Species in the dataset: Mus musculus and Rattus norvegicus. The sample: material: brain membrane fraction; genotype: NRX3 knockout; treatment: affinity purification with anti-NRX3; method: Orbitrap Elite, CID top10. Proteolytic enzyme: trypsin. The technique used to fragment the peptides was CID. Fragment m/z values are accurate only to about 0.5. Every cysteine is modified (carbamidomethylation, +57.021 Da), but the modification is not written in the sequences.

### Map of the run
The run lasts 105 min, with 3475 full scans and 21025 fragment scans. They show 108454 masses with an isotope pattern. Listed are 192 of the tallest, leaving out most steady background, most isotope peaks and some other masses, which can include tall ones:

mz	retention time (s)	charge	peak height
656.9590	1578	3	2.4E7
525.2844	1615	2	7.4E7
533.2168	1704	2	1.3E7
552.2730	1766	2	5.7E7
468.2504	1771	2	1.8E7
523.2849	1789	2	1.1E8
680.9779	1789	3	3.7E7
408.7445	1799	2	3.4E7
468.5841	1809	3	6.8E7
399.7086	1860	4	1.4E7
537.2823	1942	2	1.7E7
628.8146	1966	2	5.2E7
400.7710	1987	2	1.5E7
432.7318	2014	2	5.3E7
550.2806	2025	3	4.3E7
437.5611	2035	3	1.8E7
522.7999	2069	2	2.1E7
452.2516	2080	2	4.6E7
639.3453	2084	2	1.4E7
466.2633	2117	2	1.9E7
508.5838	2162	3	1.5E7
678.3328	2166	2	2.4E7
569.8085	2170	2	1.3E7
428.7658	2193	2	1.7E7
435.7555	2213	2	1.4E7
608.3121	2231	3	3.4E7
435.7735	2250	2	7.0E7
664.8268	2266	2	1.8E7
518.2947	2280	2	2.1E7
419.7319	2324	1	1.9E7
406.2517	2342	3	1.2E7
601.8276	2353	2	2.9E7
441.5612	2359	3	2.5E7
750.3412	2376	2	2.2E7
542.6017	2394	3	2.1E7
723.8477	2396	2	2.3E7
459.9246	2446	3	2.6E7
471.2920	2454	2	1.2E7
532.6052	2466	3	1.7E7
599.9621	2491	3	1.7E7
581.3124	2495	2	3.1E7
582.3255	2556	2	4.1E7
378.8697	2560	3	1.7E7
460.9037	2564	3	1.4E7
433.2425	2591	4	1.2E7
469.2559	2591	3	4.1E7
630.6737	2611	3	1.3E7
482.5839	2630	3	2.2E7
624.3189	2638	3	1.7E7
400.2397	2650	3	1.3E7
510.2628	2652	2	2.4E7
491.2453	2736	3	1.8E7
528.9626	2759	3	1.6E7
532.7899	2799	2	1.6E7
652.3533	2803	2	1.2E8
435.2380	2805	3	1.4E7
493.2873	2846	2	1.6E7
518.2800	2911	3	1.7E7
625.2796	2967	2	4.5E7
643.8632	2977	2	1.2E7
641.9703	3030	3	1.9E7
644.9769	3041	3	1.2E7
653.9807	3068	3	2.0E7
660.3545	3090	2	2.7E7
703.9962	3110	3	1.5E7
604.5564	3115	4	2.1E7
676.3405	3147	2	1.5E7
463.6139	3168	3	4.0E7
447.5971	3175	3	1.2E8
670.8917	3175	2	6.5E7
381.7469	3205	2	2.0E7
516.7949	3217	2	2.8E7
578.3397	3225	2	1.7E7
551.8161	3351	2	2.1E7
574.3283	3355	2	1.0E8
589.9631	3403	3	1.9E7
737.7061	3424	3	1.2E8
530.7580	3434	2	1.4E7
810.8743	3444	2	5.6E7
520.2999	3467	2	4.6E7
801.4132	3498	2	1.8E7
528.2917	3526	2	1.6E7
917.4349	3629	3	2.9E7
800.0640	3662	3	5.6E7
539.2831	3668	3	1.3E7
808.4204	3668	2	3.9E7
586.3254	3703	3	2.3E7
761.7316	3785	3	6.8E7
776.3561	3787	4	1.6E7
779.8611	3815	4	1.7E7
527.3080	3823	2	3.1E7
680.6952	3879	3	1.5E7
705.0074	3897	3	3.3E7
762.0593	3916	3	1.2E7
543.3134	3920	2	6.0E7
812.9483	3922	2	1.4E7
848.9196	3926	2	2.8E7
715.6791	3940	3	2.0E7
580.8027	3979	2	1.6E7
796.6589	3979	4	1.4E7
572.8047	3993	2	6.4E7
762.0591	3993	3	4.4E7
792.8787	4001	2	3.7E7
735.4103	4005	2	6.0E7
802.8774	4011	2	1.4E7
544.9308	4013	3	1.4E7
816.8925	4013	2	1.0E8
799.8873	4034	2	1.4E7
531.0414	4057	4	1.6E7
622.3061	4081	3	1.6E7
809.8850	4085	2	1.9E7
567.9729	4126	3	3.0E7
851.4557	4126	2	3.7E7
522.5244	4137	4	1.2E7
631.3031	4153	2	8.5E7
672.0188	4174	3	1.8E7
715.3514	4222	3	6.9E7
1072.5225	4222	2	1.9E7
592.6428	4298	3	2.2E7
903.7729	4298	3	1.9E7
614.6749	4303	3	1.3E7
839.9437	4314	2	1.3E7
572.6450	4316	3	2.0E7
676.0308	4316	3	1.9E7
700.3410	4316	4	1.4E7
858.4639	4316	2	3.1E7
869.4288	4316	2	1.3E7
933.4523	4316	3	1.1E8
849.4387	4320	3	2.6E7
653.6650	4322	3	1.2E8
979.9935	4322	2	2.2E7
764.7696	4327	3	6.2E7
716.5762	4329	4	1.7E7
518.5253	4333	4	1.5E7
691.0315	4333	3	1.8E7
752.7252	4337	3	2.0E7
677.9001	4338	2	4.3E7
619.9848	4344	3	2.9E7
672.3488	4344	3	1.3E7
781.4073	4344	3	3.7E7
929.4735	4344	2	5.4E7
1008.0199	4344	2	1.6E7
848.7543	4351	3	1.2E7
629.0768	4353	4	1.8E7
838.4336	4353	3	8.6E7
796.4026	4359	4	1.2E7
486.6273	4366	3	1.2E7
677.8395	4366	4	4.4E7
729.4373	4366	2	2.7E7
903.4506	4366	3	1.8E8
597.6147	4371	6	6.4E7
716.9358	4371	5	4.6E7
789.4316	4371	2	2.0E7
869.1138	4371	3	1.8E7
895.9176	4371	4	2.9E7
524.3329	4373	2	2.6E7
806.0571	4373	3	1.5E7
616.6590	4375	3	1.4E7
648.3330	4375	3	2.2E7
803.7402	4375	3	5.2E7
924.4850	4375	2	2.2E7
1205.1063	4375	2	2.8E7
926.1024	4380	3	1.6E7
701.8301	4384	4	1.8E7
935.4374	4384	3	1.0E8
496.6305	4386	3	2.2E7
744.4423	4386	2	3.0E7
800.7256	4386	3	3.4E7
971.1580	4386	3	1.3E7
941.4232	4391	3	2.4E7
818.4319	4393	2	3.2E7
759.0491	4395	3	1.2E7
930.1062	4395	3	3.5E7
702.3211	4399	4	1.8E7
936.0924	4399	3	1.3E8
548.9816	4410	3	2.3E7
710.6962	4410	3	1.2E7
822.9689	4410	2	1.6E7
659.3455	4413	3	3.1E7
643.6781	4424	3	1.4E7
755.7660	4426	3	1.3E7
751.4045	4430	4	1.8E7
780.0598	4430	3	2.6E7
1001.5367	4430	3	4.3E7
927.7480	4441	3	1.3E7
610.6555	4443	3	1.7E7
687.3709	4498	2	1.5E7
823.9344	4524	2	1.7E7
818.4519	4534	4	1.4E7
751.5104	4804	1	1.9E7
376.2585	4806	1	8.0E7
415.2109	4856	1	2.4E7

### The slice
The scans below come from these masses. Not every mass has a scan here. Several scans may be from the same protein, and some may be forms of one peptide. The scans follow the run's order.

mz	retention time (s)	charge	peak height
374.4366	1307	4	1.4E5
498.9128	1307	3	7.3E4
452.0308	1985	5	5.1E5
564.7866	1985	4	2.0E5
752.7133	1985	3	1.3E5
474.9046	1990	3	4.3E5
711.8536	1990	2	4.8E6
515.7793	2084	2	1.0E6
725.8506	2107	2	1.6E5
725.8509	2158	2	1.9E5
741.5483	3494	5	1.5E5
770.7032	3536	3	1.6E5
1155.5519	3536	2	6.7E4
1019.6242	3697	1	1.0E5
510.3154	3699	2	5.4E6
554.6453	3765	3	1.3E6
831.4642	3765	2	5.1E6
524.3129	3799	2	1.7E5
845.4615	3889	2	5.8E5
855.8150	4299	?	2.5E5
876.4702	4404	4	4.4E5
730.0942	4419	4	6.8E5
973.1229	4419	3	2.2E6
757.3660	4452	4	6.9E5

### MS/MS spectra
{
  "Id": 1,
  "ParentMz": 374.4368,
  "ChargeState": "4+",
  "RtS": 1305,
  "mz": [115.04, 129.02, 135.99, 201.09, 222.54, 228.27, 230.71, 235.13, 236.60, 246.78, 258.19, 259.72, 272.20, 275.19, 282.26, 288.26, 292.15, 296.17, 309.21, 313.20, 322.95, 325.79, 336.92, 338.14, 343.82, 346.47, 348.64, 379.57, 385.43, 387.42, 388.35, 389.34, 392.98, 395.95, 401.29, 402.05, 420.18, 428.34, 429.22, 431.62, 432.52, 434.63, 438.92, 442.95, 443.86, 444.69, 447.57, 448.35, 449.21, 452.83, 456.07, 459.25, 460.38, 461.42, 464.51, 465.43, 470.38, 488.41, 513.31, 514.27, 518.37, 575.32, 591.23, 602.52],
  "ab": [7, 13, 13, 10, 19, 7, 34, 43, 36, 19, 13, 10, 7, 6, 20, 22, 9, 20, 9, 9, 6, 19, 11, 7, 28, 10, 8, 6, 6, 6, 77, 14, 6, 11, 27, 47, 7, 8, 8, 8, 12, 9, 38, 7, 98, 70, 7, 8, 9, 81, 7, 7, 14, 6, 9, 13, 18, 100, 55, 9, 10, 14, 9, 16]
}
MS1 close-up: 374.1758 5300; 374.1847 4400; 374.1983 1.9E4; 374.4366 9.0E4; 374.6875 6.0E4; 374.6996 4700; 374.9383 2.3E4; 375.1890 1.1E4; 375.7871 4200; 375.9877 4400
Fragment matches:
| m/z | ion |
|---|---|
| 460.38 | y4 |
| 230.71 | y4++ |
| 575.32 | y5 +D |
| 388.35 | y7++ +AE |
| 452.83 | y8++ +E |
| 488.41 | y9++ +A |
| 402.05 | y11+++ +PM |
| 292.15 | b2 +YK |
| 591.23 | b5 +PMA |
| 518.37 | b9++ |
| 461.42 | y4 M+1 |
Peptide: YKPMAEAEDANKK
ID confidence: 0.99
Protein: G-protein coupled receptor-associated sorting protein 1 (Gprasp1, Q5U4C1, Mus musculus)

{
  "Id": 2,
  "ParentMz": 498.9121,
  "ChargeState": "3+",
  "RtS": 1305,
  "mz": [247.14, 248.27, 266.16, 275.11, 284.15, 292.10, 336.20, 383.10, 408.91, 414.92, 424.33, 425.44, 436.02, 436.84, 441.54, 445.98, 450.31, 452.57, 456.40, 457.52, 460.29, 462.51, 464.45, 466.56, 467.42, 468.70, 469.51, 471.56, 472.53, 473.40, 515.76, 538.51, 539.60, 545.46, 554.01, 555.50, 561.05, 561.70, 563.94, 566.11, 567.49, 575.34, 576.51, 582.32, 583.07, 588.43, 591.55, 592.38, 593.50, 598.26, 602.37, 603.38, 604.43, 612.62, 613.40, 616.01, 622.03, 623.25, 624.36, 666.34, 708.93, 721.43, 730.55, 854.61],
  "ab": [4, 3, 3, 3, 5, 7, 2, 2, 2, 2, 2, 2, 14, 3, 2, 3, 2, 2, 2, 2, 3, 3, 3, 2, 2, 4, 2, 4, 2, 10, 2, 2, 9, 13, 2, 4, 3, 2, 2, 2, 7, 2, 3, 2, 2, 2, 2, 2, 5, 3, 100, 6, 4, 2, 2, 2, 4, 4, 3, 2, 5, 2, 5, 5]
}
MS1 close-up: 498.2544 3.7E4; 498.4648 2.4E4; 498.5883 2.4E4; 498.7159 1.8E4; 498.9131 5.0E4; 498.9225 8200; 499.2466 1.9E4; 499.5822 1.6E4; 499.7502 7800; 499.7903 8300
Same neutral mass as scan 1, in a different charge state and at about the same time. Recurring here: scan 1's b2, y4 and y5.
Fragment matches:
| m/z | ion |
|---|---|
| 460.29 | y4 |
| 575.34 | y5 +D |
| 602.37 | y11++ |
| 292.10 | b2 +YK |
Peptide: YKPMAEAEDANKK
ID confidence: 0.99
Protein: G-protein coupled receptor-associated sorting protein 1 (Gprasp1, Q5U4C1, Mus musculus)

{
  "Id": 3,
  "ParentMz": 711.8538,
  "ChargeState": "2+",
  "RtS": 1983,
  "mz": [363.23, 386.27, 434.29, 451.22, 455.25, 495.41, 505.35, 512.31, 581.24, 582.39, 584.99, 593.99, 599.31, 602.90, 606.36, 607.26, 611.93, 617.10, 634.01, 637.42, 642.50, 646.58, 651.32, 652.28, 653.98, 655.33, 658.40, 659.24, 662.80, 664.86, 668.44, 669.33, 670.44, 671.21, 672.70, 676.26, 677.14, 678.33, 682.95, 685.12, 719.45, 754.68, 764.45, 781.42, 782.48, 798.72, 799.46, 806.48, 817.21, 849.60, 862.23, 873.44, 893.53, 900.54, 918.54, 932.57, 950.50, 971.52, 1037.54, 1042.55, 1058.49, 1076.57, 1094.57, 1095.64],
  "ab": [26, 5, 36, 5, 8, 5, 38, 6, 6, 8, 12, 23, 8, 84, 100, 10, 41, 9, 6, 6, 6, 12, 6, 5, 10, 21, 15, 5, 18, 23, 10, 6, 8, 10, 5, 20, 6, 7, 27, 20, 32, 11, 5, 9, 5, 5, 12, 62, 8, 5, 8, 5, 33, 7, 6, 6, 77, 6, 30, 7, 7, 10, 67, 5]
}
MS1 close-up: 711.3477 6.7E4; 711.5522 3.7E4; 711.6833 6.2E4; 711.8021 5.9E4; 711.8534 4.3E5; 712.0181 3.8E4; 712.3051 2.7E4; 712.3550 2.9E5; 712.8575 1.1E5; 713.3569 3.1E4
Fragment matches:
| m/z | ion |
|---|---|
| 363.23 | y3 +GMR |
| 434.29 | y4 +A |
| 505.35 | y5 +A |
| 606.36 | y6 +T |
| 719.45 | y7 +I |
| 806.48 | y8 +S |
| 893.53 | y9 +S |
| 950.50 | y10 +G |
| 1037.54 | y11 +S |
| 1094.57 | y12 +G |
| 611.93 | y13++ +Q |
| 655.33 | y14++ +S |
| 386.27 | b4 |
| 918.54 | b10 |
| 932.57 | y10-H2O |
| 1076.57 | y12-H2O |
| 646.58 | y14-H2O++ |
| 455.25 | b5-H2O |
| 512.31 | b6-H2O |
| 599.31 | b7-H2O |
| 799.46 | b9-H2O |
| 900.54 | b10-H2O |
| 971.52 | b11-H2O |
| 1042.55 | b12-H2O |
| 607.26 | y6 M+1 |
| 1095.64 | y12 M+1 |
Peptide: LSQGSGSSITAAGMR
ID confidence: 0.99
Protein: Ras/Rap GTPase-activating protein SynGAP (Syngap1, F6SEU4, Mus musculus)

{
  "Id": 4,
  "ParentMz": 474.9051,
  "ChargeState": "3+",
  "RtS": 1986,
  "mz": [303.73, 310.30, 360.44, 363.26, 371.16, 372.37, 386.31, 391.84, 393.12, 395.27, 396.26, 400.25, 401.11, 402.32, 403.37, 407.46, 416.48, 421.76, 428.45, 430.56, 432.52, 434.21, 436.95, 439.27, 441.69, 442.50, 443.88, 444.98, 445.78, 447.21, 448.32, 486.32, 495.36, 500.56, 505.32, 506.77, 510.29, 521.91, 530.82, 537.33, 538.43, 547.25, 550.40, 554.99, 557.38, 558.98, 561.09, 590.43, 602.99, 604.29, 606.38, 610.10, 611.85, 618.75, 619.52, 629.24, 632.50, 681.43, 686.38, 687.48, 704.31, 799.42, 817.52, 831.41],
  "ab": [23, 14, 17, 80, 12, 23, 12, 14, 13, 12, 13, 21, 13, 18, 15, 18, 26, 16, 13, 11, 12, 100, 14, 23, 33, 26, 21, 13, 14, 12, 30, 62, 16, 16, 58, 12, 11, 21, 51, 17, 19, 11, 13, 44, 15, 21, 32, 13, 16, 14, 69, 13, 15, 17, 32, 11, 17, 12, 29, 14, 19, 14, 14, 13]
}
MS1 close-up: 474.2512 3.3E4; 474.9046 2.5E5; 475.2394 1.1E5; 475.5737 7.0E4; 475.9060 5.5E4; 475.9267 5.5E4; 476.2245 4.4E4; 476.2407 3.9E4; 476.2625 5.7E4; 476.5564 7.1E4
The same neutral mass as scan 3, at another charge and at about the same time. Recurring here: scan 3's b4, y3, y4, y5, y6 and y13++.
Fragment matches:
| m/z | ion |
|---|---|
| 363.26 | y3 +GMR |
| 434.21 | y4 +A |
| 505.32 | y5 +A |
| 606.38 | y6 +T |
| 360.44 | y7++ +I |
| 611.85 | y13++ |
| 386.31 | b4 |
| 704.31 | b8 |
| 817.52 | b9 +I |
| 495.36 | b11++ +TA |
| 530.82 | b12++ +A |
| 486.32 | b11-H2O++ |
Peptide: LSQGSGSSITAAGMR
ID confidence: 0.99
Protein: Ras/Rap GTPase-activating protein SynGAP (Syngap1, F6SEU4, Mus musculus)

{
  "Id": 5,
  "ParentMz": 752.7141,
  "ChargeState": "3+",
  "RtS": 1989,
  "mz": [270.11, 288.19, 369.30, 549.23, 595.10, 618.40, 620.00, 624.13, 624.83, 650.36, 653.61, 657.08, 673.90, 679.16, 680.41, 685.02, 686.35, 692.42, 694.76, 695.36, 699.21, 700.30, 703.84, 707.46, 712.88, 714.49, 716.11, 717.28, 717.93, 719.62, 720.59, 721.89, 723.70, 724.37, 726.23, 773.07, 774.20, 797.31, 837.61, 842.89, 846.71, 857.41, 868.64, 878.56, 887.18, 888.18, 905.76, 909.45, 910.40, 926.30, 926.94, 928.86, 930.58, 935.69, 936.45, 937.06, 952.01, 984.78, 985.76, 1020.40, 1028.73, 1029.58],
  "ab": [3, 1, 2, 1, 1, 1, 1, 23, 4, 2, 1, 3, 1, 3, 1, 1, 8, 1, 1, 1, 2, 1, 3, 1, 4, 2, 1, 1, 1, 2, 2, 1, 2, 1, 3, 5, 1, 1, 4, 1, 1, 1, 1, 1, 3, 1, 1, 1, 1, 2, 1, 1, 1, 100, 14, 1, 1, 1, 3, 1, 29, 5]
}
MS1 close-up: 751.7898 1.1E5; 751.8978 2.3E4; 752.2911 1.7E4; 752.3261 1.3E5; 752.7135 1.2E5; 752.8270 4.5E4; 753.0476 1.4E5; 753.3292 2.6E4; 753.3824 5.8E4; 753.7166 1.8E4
Fragment matches:
| m/z | ion |
|---|---|
| 773.07 | y13++ |
| 837.61 | y14++ +E |
| 887.18 | y15++ +V |
| 935.69 | y16++ +P |
| 624.13 | y16+++ |
| 1028.73 | y18++ +SV |
| 686.35 | y18+++ |
| 270.11 | b3-H2O |
| 369.30 | b4-H2O |
Peptide: TVSVPVEGRPHGEHEYHLGR
ID confidence: 0.90
Protein: Ras/Rap GTPase-activating protein SynGAP (Syngap1, F6SEU4, Mus musculus)

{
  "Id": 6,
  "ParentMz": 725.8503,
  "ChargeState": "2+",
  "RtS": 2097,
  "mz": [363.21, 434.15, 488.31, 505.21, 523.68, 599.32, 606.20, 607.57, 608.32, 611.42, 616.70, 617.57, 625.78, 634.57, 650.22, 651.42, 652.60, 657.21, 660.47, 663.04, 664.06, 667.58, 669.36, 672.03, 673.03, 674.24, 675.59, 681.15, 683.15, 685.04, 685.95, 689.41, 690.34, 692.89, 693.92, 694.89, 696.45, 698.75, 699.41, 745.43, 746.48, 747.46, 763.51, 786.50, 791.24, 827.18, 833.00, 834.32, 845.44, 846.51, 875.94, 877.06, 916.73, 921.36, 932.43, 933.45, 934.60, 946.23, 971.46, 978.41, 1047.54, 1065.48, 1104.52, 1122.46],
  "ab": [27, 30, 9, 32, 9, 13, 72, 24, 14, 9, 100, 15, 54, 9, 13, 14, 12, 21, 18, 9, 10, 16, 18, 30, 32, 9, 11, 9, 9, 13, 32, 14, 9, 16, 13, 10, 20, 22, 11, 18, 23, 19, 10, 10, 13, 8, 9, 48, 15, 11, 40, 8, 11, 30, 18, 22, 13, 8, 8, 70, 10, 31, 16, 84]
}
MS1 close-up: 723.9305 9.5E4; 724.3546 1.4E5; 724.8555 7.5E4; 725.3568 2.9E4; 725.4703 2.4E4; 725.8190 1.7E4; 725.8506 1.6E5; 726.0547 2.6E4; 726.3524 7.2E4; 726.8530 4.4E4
Compared with scan 4, this peptide measures about 27.99 Da heavier. The peaks in common include scan 4's y3, y4, y5 and y6. Moved by the same mass, divided by the ion's charge: that scan's b9 to 845.44, y13++ to 625.78.
Fragment matches:
| m/z | ion |
|---|---|
| 363.21 | y3 +GMR |
| 434.15 | y4 +A |
| 505.21 | y5 +A |
| 606.20 | y6 +T |
| 834.32 | y8 +S[Formyl]I |
| 921.36 | y9 +S |
| 978.41 | y10 +G |
| 1065.48 | y11 +S |
| 1122.46 | y12 +G |
| 625.78 | y13++ +Q |
| 669.36 | y14++ +S |
| 845.44 | b9 |
| 599.32 | b7-H2O |
Peptide: LSQGSGSS[Formyl]ITAAGMR
ID confidence: 0.65
Protein: Ras/Rap GTPase-activating protein SynGAP (Syngap1, F6SEU4, Mus musculus), if the peptide is right

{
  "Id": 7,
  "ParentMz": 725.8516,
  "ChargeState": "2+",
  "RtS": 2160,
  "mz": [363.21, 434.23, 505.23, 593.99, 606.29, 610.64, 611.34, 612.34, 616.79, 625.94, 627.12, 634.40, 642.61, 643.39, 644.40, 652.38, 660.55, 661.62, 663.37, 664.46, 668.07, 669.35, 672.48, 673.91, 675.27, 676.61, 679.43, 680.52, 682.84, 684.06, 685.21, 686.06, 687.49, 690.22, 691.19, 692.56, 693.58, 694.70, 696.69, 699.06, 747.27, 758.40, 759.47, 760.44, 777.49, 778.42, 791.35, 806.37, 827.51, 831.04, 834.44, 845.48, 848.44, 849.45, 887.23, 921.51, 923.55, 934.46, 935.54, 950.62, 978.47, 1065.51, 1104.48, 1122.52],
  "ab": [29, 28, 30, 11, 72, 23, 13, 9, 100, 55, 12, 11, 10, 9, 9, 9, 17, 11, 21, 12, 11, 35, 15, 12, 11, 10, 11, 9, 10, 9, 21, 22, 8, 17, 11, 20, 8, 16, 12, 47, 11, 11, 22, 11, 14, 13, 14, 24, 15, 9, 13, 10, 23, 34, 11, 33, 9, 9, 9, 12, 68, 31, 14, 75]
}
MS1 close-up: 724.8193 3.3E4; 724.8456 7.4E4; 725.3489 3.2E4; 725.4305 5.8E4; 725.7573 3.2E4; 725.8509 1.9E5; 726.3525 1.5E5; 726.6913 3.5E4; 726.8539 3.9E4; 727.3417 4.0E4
Against scan 4, the neutral mass is about 28.00 Da heavier. Shared peaks include scan 4's y3, y4, y5 and y6. Shifted by that mass, divided by the ion's charge: that scan's b9 to 845.48, y13++ to 625.94.
Fragment matches:
| m/z | ion |
|---|---|
| 363.21 | y3 +GMR |
| 434.23 | y4 +A |
| 505.23 | y5 +A |
| 606.29 | y6 +T |
| 806.37 | y8 +SI |
| 921.51 | y9 +S[Formyl] |
| 978.47 | y10 +G |
| 1065.51 | y11 +S |
| 1122.52 | y12 +G |
| 625.94 | y13++ +Q |
| 669.35 | y14++ +S |
| 845.48 | b9 |
| 1104.48 | y12-H2O |
Peptide: LSQGSGS[Formyl]SITAAGMR
ID confidence: 0.55
Lower-ranked matches: LSQGSGSS[Formyl]ITAAGMR, 0.20
Protein: Ras/Rap GTPase-activating protein SynGAP (Syngap1, F6SEU4, Mus musculus), if the peptide is right

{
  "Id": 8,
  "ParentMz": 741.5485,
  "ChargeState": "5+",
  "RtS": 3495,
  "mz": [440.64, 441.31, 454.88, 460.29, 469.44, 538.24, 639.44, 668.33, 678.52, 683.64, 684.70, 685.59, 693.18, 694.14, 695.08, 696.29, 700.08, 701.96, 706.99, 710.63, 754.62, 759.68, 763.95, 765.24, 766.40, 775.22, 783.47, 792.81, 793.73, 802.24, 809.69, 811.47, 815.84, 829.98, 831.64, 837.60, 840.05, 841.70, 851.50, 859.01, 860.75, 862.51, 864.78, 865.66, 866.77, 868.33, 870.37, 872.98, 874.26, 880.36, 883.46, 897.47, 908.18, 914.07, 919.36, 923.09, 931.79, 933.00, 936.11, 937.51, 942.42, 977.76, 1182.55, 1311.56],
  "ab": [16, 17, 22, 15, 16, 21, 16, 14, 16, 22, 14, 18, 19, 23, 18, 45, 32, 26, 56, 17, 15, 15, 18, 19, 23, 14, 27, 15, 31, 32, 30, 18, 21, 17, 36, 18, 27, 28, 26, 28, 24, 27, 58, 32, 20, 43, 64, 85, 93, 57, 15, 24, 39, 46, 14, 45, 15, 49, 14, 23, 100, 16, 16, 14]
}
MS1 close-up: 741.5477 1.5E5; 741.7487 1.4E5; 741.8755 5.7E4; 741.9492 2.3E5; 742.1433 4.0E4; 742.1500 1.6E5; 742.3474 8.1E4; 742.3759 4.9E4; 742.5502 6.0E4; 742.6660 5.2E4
Fragment matches:
| m/z | ion |
|---|---|
| 538.24 | y4 |
| 639.44 | y5 +T |
| 696.29 | y6 +G |
| 783.47 | y7 +S |
| 880.36 | y8 +P |
| 937.51 | y9 +G |
| 469.44 | y9++ |
| 837.60 | y23+++ |
| 775.22 | b8 |
| 908.18 | b18++ |
| 763.95 | b22+++ |
| 874.26 | b25+++ +SDE |
| 923.09 | b26+++ +F |
| 765.24 | y7-H2O |
| 766.40 | y7-NH3 |
| 919.36 | y9-H2O |
| 1311.56 | y12-NH3 |
| 942.42 | b27+++ or b19-H2O++ |
Peptide: SEDLSSGVPKPPAAS[Formyl]ILHSHSYSDEFGPSGTDFTR
ID confidence: 0.10
Lower-ranked matches: SEDLSSGVPKPPAASILHS[Formyl]HSYSDEFGPSGTDFTR, 0.05; SEDLSSGVPKPPAASILHSHS[Formyl]YSDEFGPSGTDFTR, 0.05; SEDLSSGVPKPPAASILHSHSYS[Formyl]DEFGPSGTDFTR, 0.05
Protein: Ras/Rap GTPase-activating protein SynGAP (Syngap1, F6SEU4, Mus musculus), if the peptide is right

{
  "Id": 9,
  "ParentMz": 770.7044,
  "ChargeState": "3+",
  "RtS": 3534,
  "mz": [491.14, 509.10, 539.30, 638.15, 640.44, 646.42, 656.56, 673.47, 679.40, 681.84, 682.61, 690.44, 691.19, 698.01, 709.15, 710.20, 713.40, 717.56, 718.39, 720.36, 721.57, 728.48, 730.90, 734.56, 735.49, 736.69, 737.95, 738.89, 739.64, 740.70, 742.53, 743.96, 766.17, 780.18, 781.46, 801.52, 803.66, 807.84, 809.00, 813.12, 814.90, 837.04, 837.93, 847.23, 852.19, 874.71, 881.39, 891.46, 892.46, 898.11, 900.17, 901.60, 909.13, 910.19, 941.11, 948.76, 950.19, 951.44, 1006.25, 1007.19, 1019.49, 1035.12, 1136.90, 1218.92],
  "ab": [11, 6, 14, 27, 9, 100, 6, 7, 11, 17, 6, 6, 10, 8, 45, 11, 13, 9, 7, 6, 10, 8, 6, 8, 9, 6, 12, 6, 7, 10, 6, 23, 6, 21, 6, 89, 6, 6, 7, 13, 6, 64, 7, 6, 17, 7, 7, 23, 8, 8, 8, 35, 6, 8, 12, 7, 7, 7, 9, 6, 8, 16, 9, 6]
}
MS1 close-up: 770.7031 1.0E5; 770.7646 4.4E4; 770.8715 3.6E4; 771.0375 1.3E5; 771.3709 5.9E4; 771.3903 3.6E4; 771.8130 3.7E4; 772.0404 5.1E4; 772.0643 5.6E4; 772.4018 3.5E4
Fragment matches:
| m/z | ion |
|---|---|
| 891.46 | y8 |
| 646.42 | y11++ +PFR |
| 681.84 | y12++ +A |
| 717.56 | y13++ +A |
| 801.52 | y15++ +AP |
| 837.04 | y16++ +A |
| 901.60 | y17++ +E |
| 679.40 | y19+++ +SM[Oxidation] |
| 509.10 | b4 |
| 638.15 | b5 +E |
| 709.15 | b6 +A |
| 780.18 | b7 +A |
| 1019.49 | b10 +PAA |
| 491.14 | b4-H2O |
| 691.19 | b6-H2O |
| 892.46 | y8 M+1 |
Peptide: [Gln->pyro-Glu]-QYSM[Oxidation]EAAPAAPFRPSQGFLSR
ID confidence: 0.90
Protein: Ras/Rap GTPase-activating protein SynGAP (Syngap1, F6SEU4, Mus musculus)

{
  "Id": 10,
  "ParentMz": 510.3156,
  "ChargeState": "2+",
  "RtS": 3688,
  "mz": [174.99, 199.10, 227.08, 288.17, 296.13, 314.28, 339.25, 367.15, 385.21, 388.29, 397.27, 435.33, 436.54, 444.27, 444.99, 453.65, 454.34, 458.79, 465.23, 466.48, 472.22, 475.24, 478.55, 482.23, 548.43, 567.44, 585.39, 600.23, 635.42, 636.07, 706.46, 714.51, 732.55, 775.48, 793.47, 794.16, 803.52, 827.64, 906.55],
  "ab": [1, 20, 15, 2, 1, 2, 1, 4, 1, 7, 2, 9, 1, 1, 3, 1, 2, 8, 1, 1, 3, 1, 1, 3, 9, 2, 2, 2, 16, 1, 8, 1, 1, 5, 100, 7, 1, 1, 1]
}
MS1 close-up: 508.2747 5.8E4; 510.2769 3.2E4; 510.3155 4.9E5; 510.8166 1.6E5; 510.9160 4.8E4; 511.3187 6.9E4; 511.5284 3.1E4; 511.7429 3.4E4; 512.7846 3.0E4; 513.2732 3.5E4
Fragment matches:
| m/z | ion |
|---|---|
| 288.17 | y2 +LR |
| 435.33 | y3 +F |
| 548.43 | y4 +L |
| 635.42 | y5 +S |
| 706.46 | y6 +A |
| 793.47 | y7 +S |
| 397.27 | y7++ |
| 227.08 | b2 +LI |
| 314.28 | b3 +S |
| 472.22 | b5 +AS |
| 585.39 | b6 +L |
| 775.48 | y7-H2O |
| 388.29 | y7-H2O++ |
| 444.99 | y8-H2O++ |
| 367.15 | b4-H2O |
| 454.34 | b5-H2O |
| 567.44 | b6-H2O |
| 199.10 | a2 |
Peptide: LISASLFLR
ID confidence: 0.99
Protein: Ras/Rap GTPase-activating protein SynGAP (Syngap1, F6SEU4, Mus musculus) (or a close relative)

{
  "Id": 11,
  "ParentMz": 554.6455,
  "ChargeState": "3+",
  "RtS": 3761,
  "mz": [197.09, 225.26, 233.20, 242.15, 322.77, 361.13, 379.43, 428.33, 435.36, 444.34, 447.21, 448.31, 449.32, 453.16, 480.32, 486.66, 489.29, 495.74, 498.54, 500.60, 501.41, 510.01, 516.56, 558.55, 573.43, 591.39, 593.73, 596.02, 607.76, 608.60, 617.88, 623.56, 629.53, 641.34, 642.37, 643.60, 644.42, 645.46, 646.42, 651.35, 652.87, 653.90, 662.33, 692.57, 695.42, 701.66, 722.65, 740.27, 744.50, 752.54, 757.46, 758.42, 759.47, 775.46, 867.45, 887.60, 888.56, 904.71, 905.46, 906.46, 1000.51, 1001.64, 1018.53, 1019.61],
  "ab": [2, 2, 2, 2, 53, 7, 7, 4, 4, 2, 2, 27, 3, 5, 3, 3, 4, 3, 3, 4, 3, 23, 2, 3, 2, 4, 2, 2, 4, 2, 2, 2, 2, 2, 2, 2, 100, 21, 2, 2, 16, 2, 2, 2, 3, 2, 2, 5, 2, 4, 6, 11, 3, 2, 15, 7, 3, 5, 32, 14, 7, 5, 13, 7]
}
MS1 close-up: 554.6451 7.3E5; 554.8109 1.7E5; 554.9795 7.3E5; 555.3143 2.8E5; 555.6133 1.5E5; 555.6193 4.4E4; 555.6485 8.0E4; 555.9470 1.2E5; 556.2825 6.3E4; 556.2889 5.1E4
Fragment matches:
| m/z | ion |
|---|---|
| 448.31 | y4 |
| 644.42 | y6 +PV |
| 322.77 | y6++ |
| 757.46 | y7 +L |
| 428.33 | b5 |
| 758.42 | b9 |
| 905.46 | b10 +F |
| 1018.53 | b11 +L |
| 510.01 | b11++ |
| 641.34 | b8-H2O |
| 1000.51 | b11-H2O |
| 449.32 | y4 M+1 |
| 645.46 | y6 M+1 |
| 759.47 | b9 M+1 |
| 906.46 | b10 M+1 |
| 1001.64 | b11-H2O M+1 |
| 1019.61 | b11 M+1 |
Peptide: VGSLAGSSVFLPVSVSR
ID confidence: 0.90
Protein: a variant or close relative of Metal transporter CNNM1 (Cnnm1, Q0GA42, Mus musculus)

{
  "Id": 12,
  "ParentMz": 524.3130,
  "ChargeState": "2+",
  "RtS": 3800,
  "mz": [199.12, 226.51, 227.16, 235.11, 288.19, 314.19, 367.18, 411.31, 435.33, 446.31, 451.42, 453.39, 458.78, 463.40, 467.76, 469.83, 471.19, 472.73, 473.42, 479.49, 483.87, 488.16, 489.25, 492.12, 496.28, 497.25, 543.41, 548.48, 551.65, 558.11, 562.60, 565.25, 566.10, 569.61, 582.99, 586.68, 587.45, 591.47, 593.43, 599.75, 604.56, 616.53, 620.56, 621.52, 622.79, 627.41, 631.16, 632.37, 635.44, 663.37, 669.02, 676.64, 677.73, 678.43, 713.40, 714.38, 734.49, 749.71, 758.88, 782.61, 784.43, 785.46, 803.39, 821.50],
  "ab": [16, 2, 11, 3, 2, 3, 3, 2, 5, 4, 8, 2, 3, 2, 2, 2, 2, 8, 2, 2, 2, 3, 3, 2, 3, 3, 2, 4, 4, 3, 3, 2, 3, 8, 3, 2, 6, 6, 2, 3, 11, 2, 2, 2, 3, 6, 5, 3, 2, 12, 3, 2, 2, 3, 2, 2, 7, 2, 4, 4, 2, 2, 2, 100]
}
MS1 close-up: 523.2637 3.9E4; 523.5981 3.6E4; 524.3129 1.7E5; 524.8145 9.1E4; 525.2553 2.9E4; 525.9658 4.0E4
Compared with scan 10, the neutral mass is about 27.99 Da heavier. Shared peaks include scan 10's b2, b3, y2, y3 and y4. Moved by the same mass: scan 10's y5 to 663.37, y6 to 734.49, y7 to 821.50.
Fragment matches:
| m/z | ion |
|---|---|
| 288.19 | y2 +LR |
| 435.33 | y3 +F |
| 548.48 | y4 +L |
| 663.37 | y5 +S[Formyl] |
| 734.49 | y6 +A |
| 821.50 | y7 +S |
| 227.16 | b2 +LI |
| 314.19 | b3 +S |
| 199.12 | a2 |
Peptide: LISAS[Formyl]LFLR
ID confidence: 0.90
Protein: Ras/Rap GTPase-activating protein SynGAP (Syngap1, F6SEU4, Mus musculus) (or a close relative)

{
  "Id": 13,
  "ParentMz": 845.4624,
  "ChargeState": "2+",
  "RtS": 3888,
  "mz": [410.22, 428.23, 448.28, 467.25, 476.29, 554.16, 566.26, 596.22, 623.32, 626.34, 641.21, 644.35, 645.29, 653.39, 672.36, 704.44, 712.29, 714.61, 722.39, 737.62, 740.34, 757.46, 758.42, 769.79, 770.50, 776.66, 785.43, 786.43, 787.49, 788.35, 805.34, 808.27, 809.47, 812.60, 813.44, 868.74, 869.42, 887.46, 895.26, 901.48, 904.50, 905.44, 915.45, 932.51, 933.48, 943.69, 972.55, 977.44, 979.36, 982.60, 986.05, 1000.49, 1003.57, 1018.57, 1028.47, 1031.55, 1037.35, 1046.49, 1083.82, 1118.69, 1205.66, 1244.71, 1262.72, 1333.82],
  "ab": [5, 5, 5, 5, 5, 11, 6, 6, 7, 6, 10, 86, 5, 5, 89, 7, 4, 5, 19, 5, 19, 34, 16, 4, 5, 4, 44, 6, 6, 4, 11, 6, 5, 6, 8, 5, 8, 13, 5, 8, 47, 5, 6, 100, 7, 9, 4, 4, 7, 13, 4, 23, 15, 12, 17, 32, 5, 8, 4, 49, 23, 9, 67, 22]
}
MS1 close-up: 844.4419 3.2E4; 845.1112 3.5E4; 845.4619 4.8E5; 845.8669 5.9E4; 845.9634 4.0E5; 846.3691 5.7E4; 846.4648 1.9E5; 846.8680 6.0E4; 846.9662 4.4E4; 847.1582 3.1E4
Fragment matches:
| m/z | ion |
|---|---|
| 476.29 | y4 |
| 672.36 | y6 +PV |
| 785.43 | y7 +L |
| 932.51 | y8 +F |
| 1031.55 | y9 +V |
| 1118.69 | y10 +S |
| 1205.66 | y11 +S |
| 1262.72 | y12 +G |
| 1333.82 | y13 +A |
| 428.23 | b5 |
| 905.44 | b10 |
| 1018.57 | b11 +L |
| 915.45 | y8-NH3 |
| 1244.71 | y12-H2O |
| 410.22 | b5-H2O |
| 467.25 | b6-H2O |
| 554.16 | b7-H2O |
| 740.34 | b9-H2O |
| 887.46 | b10-H2O |
| 1000.49 | b11-H2O |
| 786.43 | y7 M+1 |
| 933.48 | y8 M+1 |
Peptide: VGSLAGSSVFLPVS[Formyl]VSR
ID confidence: 0.45
Lower-ranked matches: VGSLAGSSVFLPVSVS[Formyl]R, 0.40
Protein: a variant or close relative of Metal transporter CNNM1 (Cnnm1, Q0GA42, Mus musculus)

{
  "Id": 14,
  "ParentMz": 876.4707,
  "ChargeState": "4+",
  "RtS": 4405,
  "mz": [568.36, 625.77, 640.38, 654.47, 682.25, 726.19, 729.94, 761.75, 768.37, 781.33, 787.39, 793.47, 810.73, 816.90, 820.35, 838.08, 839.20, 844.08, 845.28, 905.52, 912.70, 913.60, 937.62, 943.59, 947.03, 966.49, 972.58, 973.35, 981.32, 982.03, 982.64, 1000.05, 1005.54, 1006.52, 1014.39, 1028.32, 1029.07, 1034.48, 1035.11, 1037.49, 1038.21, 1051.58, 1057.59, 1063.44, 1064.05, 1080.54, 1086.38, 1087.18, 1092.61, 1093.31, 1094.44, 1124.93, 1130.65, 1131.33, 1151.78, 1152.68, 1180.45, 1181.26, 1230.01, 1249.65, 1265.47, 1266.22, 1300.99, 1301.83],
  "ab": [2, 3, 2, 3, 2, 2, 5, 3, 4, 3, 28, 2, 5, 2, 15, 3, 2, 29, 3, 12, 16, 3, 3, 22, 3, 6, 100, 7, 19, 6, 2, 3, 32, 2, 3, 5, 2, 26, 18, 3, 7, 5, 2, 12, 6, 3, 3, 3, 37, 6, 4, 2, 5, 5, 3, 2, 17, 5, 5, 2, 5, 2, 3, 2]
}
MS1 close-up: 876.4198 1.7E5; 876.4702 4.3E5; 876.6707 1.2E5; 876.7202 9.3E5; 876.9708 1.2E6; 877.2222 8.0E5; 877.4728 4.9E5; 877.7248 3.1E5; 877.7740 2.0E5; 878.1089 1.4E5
Fragment matches:
| m/z | ion |
|---|---|
| 568.36 | y6 |
| 912.70 | y19++ |
| 981.32 | y20++ +H |
| 1038.21 | y21++ +L |
| 1180.45 | y24++ +GDL |
| 787.39 | y24+++ |
| 844.08 | y26+++ +AV |
| 905.52 | y28+++ +LA |
| 943.59 | y29+++ +N |
| 1005.54 | y31+++ +VS |
| 1092.61 | y34+++ +SSS |
| 820.35 | y8-NH3 or y25+++ |
| 972.58 | y30+++ or y20-H2O++ |
Peptide: LNSSSVSNLAAVGDLLHSSQ[Deamidated]ASLTAALGLRPAPAGR
ID confidence: 0.45
Lower-ranked matches: LN[Deamidated]SSSVSNLAAVGDLLHSSQASLTAALGLRPAPAGR, 0.20; LNSSSVSN[Deamidated]LAAVGDLLHSSQASLTAALGLRPAPAGR, 0.15
Protein: Ras/Rap GTPase-activating protein SynGAP (Syngap1, F6SEU4, Mus musculus), if the peptide is right

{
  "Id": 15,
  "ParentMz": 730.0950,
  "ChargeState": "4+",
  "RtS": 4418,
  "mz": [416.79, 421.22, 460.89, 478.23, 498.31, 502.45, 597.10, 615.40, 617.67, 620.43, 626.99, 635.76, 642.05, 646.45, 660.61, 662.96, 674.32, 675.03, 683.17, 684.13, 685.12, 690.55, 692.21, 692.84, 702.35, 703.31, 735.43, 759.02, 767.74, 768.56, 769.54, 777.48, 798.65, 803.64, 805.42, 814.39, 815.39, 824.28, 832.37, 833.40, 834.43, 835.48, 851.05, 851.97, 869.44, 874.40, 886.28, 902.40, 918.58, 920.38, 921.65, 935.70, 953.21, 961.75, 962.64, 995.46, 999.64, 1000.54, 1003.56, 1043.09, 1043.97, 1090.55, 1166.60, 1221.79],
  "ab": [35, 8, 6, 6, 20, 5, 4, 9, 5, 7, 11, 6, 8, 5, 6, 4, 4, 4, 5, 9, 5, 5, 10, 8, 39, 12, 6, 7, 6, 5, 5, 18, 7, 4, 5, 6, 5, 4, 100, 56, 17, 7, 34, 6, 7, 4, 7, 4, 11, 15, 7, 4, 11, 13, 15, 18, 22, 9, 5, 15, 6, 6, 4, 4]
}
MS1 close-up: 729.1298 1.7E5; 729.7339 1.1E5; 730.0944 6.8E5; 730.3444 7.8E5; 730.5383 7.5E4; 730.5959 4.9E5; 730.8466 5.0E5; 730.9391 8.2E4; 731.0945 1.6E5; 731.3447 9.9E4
Fragment matches:
| m/z | ion |
|---|---|
| 620.43 | y5 |
| 735.43 | y6 +D |
| 832.37 | y7 +P |
| 416.79 | y7++ |
| 995.46 | y8 +Y |
| 498.31 | y8++ |
| 626.99 | y10++ +QE |
| 692.21 | y11++ +M |
| 777.48 | y13++ +GL |
| 851.05 | y14++ +F |
| 999.64 | y17++ +PSL |
| 1043.09 | y18++ +S |
| 421.22 | b3 +FLC |
| 702.35 | b6 +PAI |
| 920.38 | b8 +MS |
| 814.39 | y7-H2O |
| 902.40 | b8-H2O |
| 953.21 | b17-H2O++ |
| 805.42 | a7 |
| 703.31 | b6 M+1 |
Peptide: FLCPAIMSPSLFGLMQEYPDEQTSR
ID confidence: 0.99
Protein: Ras/Rap GTPase-activating protein SynGAP (Syngap1, F6SEU4, Mus musculus)

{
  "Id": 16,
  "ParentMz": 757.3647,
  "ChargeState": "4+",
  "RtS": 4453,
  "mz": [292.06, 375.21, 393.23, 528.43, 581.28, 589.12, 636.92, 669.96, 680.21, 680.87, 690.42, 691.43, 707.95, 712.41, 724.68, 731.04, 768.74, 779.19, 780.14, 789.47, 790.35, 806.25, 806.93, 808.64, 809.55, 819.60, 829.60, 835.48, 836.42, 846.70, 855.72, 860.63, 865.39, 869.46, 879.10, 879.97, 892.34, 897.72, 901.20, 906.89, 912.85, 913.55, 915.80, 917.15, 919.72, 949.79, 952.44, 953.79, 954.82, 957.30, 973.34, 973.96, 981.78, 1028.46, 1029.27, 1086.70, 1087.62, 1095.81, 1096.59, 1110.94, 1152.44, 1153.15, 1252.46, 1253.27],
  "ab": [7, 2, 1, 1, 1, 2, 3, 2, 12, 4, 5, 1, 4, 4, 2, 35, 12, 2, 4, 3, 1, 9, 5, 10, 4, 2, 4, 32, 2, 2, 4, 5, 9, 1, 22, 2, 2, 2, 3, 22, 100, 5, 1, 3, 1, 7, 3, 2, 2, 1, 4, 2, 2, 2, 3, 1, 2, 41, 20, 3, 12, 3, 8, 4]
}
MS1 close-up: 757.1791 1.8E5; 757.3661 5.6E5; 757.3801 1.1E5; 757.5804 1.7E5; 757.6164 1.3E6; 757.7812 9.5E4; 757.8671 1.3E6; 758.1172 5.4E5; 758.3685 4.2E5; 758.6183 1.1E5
Fragment matches:
| m/z | ion |
|---|---|
| 589.12 | y4 |
| 690.42 | y5 +T |
| 789.47 | y6 +V |
| 952.44 | y7 +Y |
| 1152.44 | y9 +AE |
| 860.63 | y13++ |
| 917.15 | y14++ +L |
| 1095.81 | y17++ +PME |
| 731.04 | y17+++ |
| 768.74 | y18+++ +L |
| 806.25 | y19+++ +I |
| 835.48 | y20+++ +S |
| 879.10 | y21+++ +M |
| 912.85 | y22+++ +T |
| 292.06 | b2 +YQ |
| 375.21 | b3-H2O |
| 906.89 | y22-NH3+++ or y22-H2O+++ |
| 691.43 | y5 M+1 |
| 790.35 | y6 M+1 |
Peptide: YQTMSILPMELYKEFAEYVTNHYR
ID confidence: 0.99
Protein: Ras/Rap GTPase-activating protein SynGAP (Syngap1, F6SEU4, Mus musculus)

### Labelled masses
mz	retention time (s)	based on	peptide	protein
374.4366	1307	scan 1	YKPMAEAEDANKK	Gprasp1
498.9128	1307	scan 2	YKPMAEAEDANKK	Gprasp1
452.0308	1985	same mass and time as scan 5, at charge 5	TVSVPVEGRPHGEHEYHLGR	Syngap1
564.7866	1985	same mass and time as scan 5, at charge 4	TVSVPVEGRPHGEHEYHLGR	Syngap1
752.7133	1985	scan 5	TVSVPVEGRPHGEHEYHLGR	Syngap1
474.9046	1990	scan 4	LSQGSGSSITAAGMR	Syngap1
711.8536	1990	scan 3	LSQGSGSSITAAGMR	Syngap1
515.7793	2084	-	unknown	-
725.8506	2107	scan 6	LSQGSGSS[Formyl]ITAAGMR (uncertain)	Syngap1, if the peptide is right
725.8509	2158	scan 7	LSQGSGS[Formyl]SITAAGMR (uncertain)	Syngap1, if the peptide is right
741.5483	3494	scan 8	SEDLSSGVPKPPAAS[Formyl]ILHSHSYSDEFGPSGTDFTR (only a guess)	Syngap1, if the peptide is right
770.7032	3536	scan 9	[Gln->pyro-Glu]-QYSM[Oxidation]EAAPAAPFRPSQGFLSR	Syngap1
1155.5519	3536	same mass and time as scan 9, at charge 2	[Gln->pyro-Glu]-QYSM[Oxidation]EAAPAAPFRPSQGFLSR	Syngap1
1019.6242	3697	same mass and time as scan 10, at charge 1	LISASLFLR	Syngap1 (or a close relative)
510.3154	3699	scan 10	LISASLFLR	Syngap1 (or a close relative)
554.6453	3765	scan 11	VGSLAGSSVFLPVSVSR	a variant or close relative of Cnnm1
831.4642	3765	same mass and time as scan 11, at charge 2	VGSLAGSSVFLPVSVSR	a variant or close relative of Cnnm1
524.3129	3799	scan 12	LISAS[Formyl]LFLR	Syngap1 (or a close relative)
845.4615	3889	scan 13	VGSLAGSSVFLPVS[Formyl]VSR (site uncertain)	a variant or close relative of Cnnm1
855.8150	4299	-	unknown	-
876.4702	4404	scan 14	LNSSSVSNLAAVGDLLHSSQ[Deamidated]ASLTAALGLRPAPAGR (only a guess)	Syngap1, if the peptide is right
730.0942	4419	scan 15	FLCPAIMSPSLFGLMQEYPDEQTSR	Syngap1
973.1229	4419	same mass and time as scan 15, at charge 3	FLCPAIMSPSLFGLMQEYPDEQTSR	Syngap1
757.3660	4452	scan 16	YQTMSILPMELYKEFAEYVTNHYR	Syngap1

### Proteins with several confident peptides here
- Scans 3, 4, 5, 9, 10, 12, 15 and 16: 6 peptides of Ras/Rap GTPase-activating protein SynGAP (Syngap1, F6SEU4, Mus musculus). These scans cover residues 85-104, 115-135, 406-429, 588-621 and 891-905 of its 1340 residues. 1 of the peptides could also come from a close relative. Scans 6, 7, 8 and 14 may belong here too.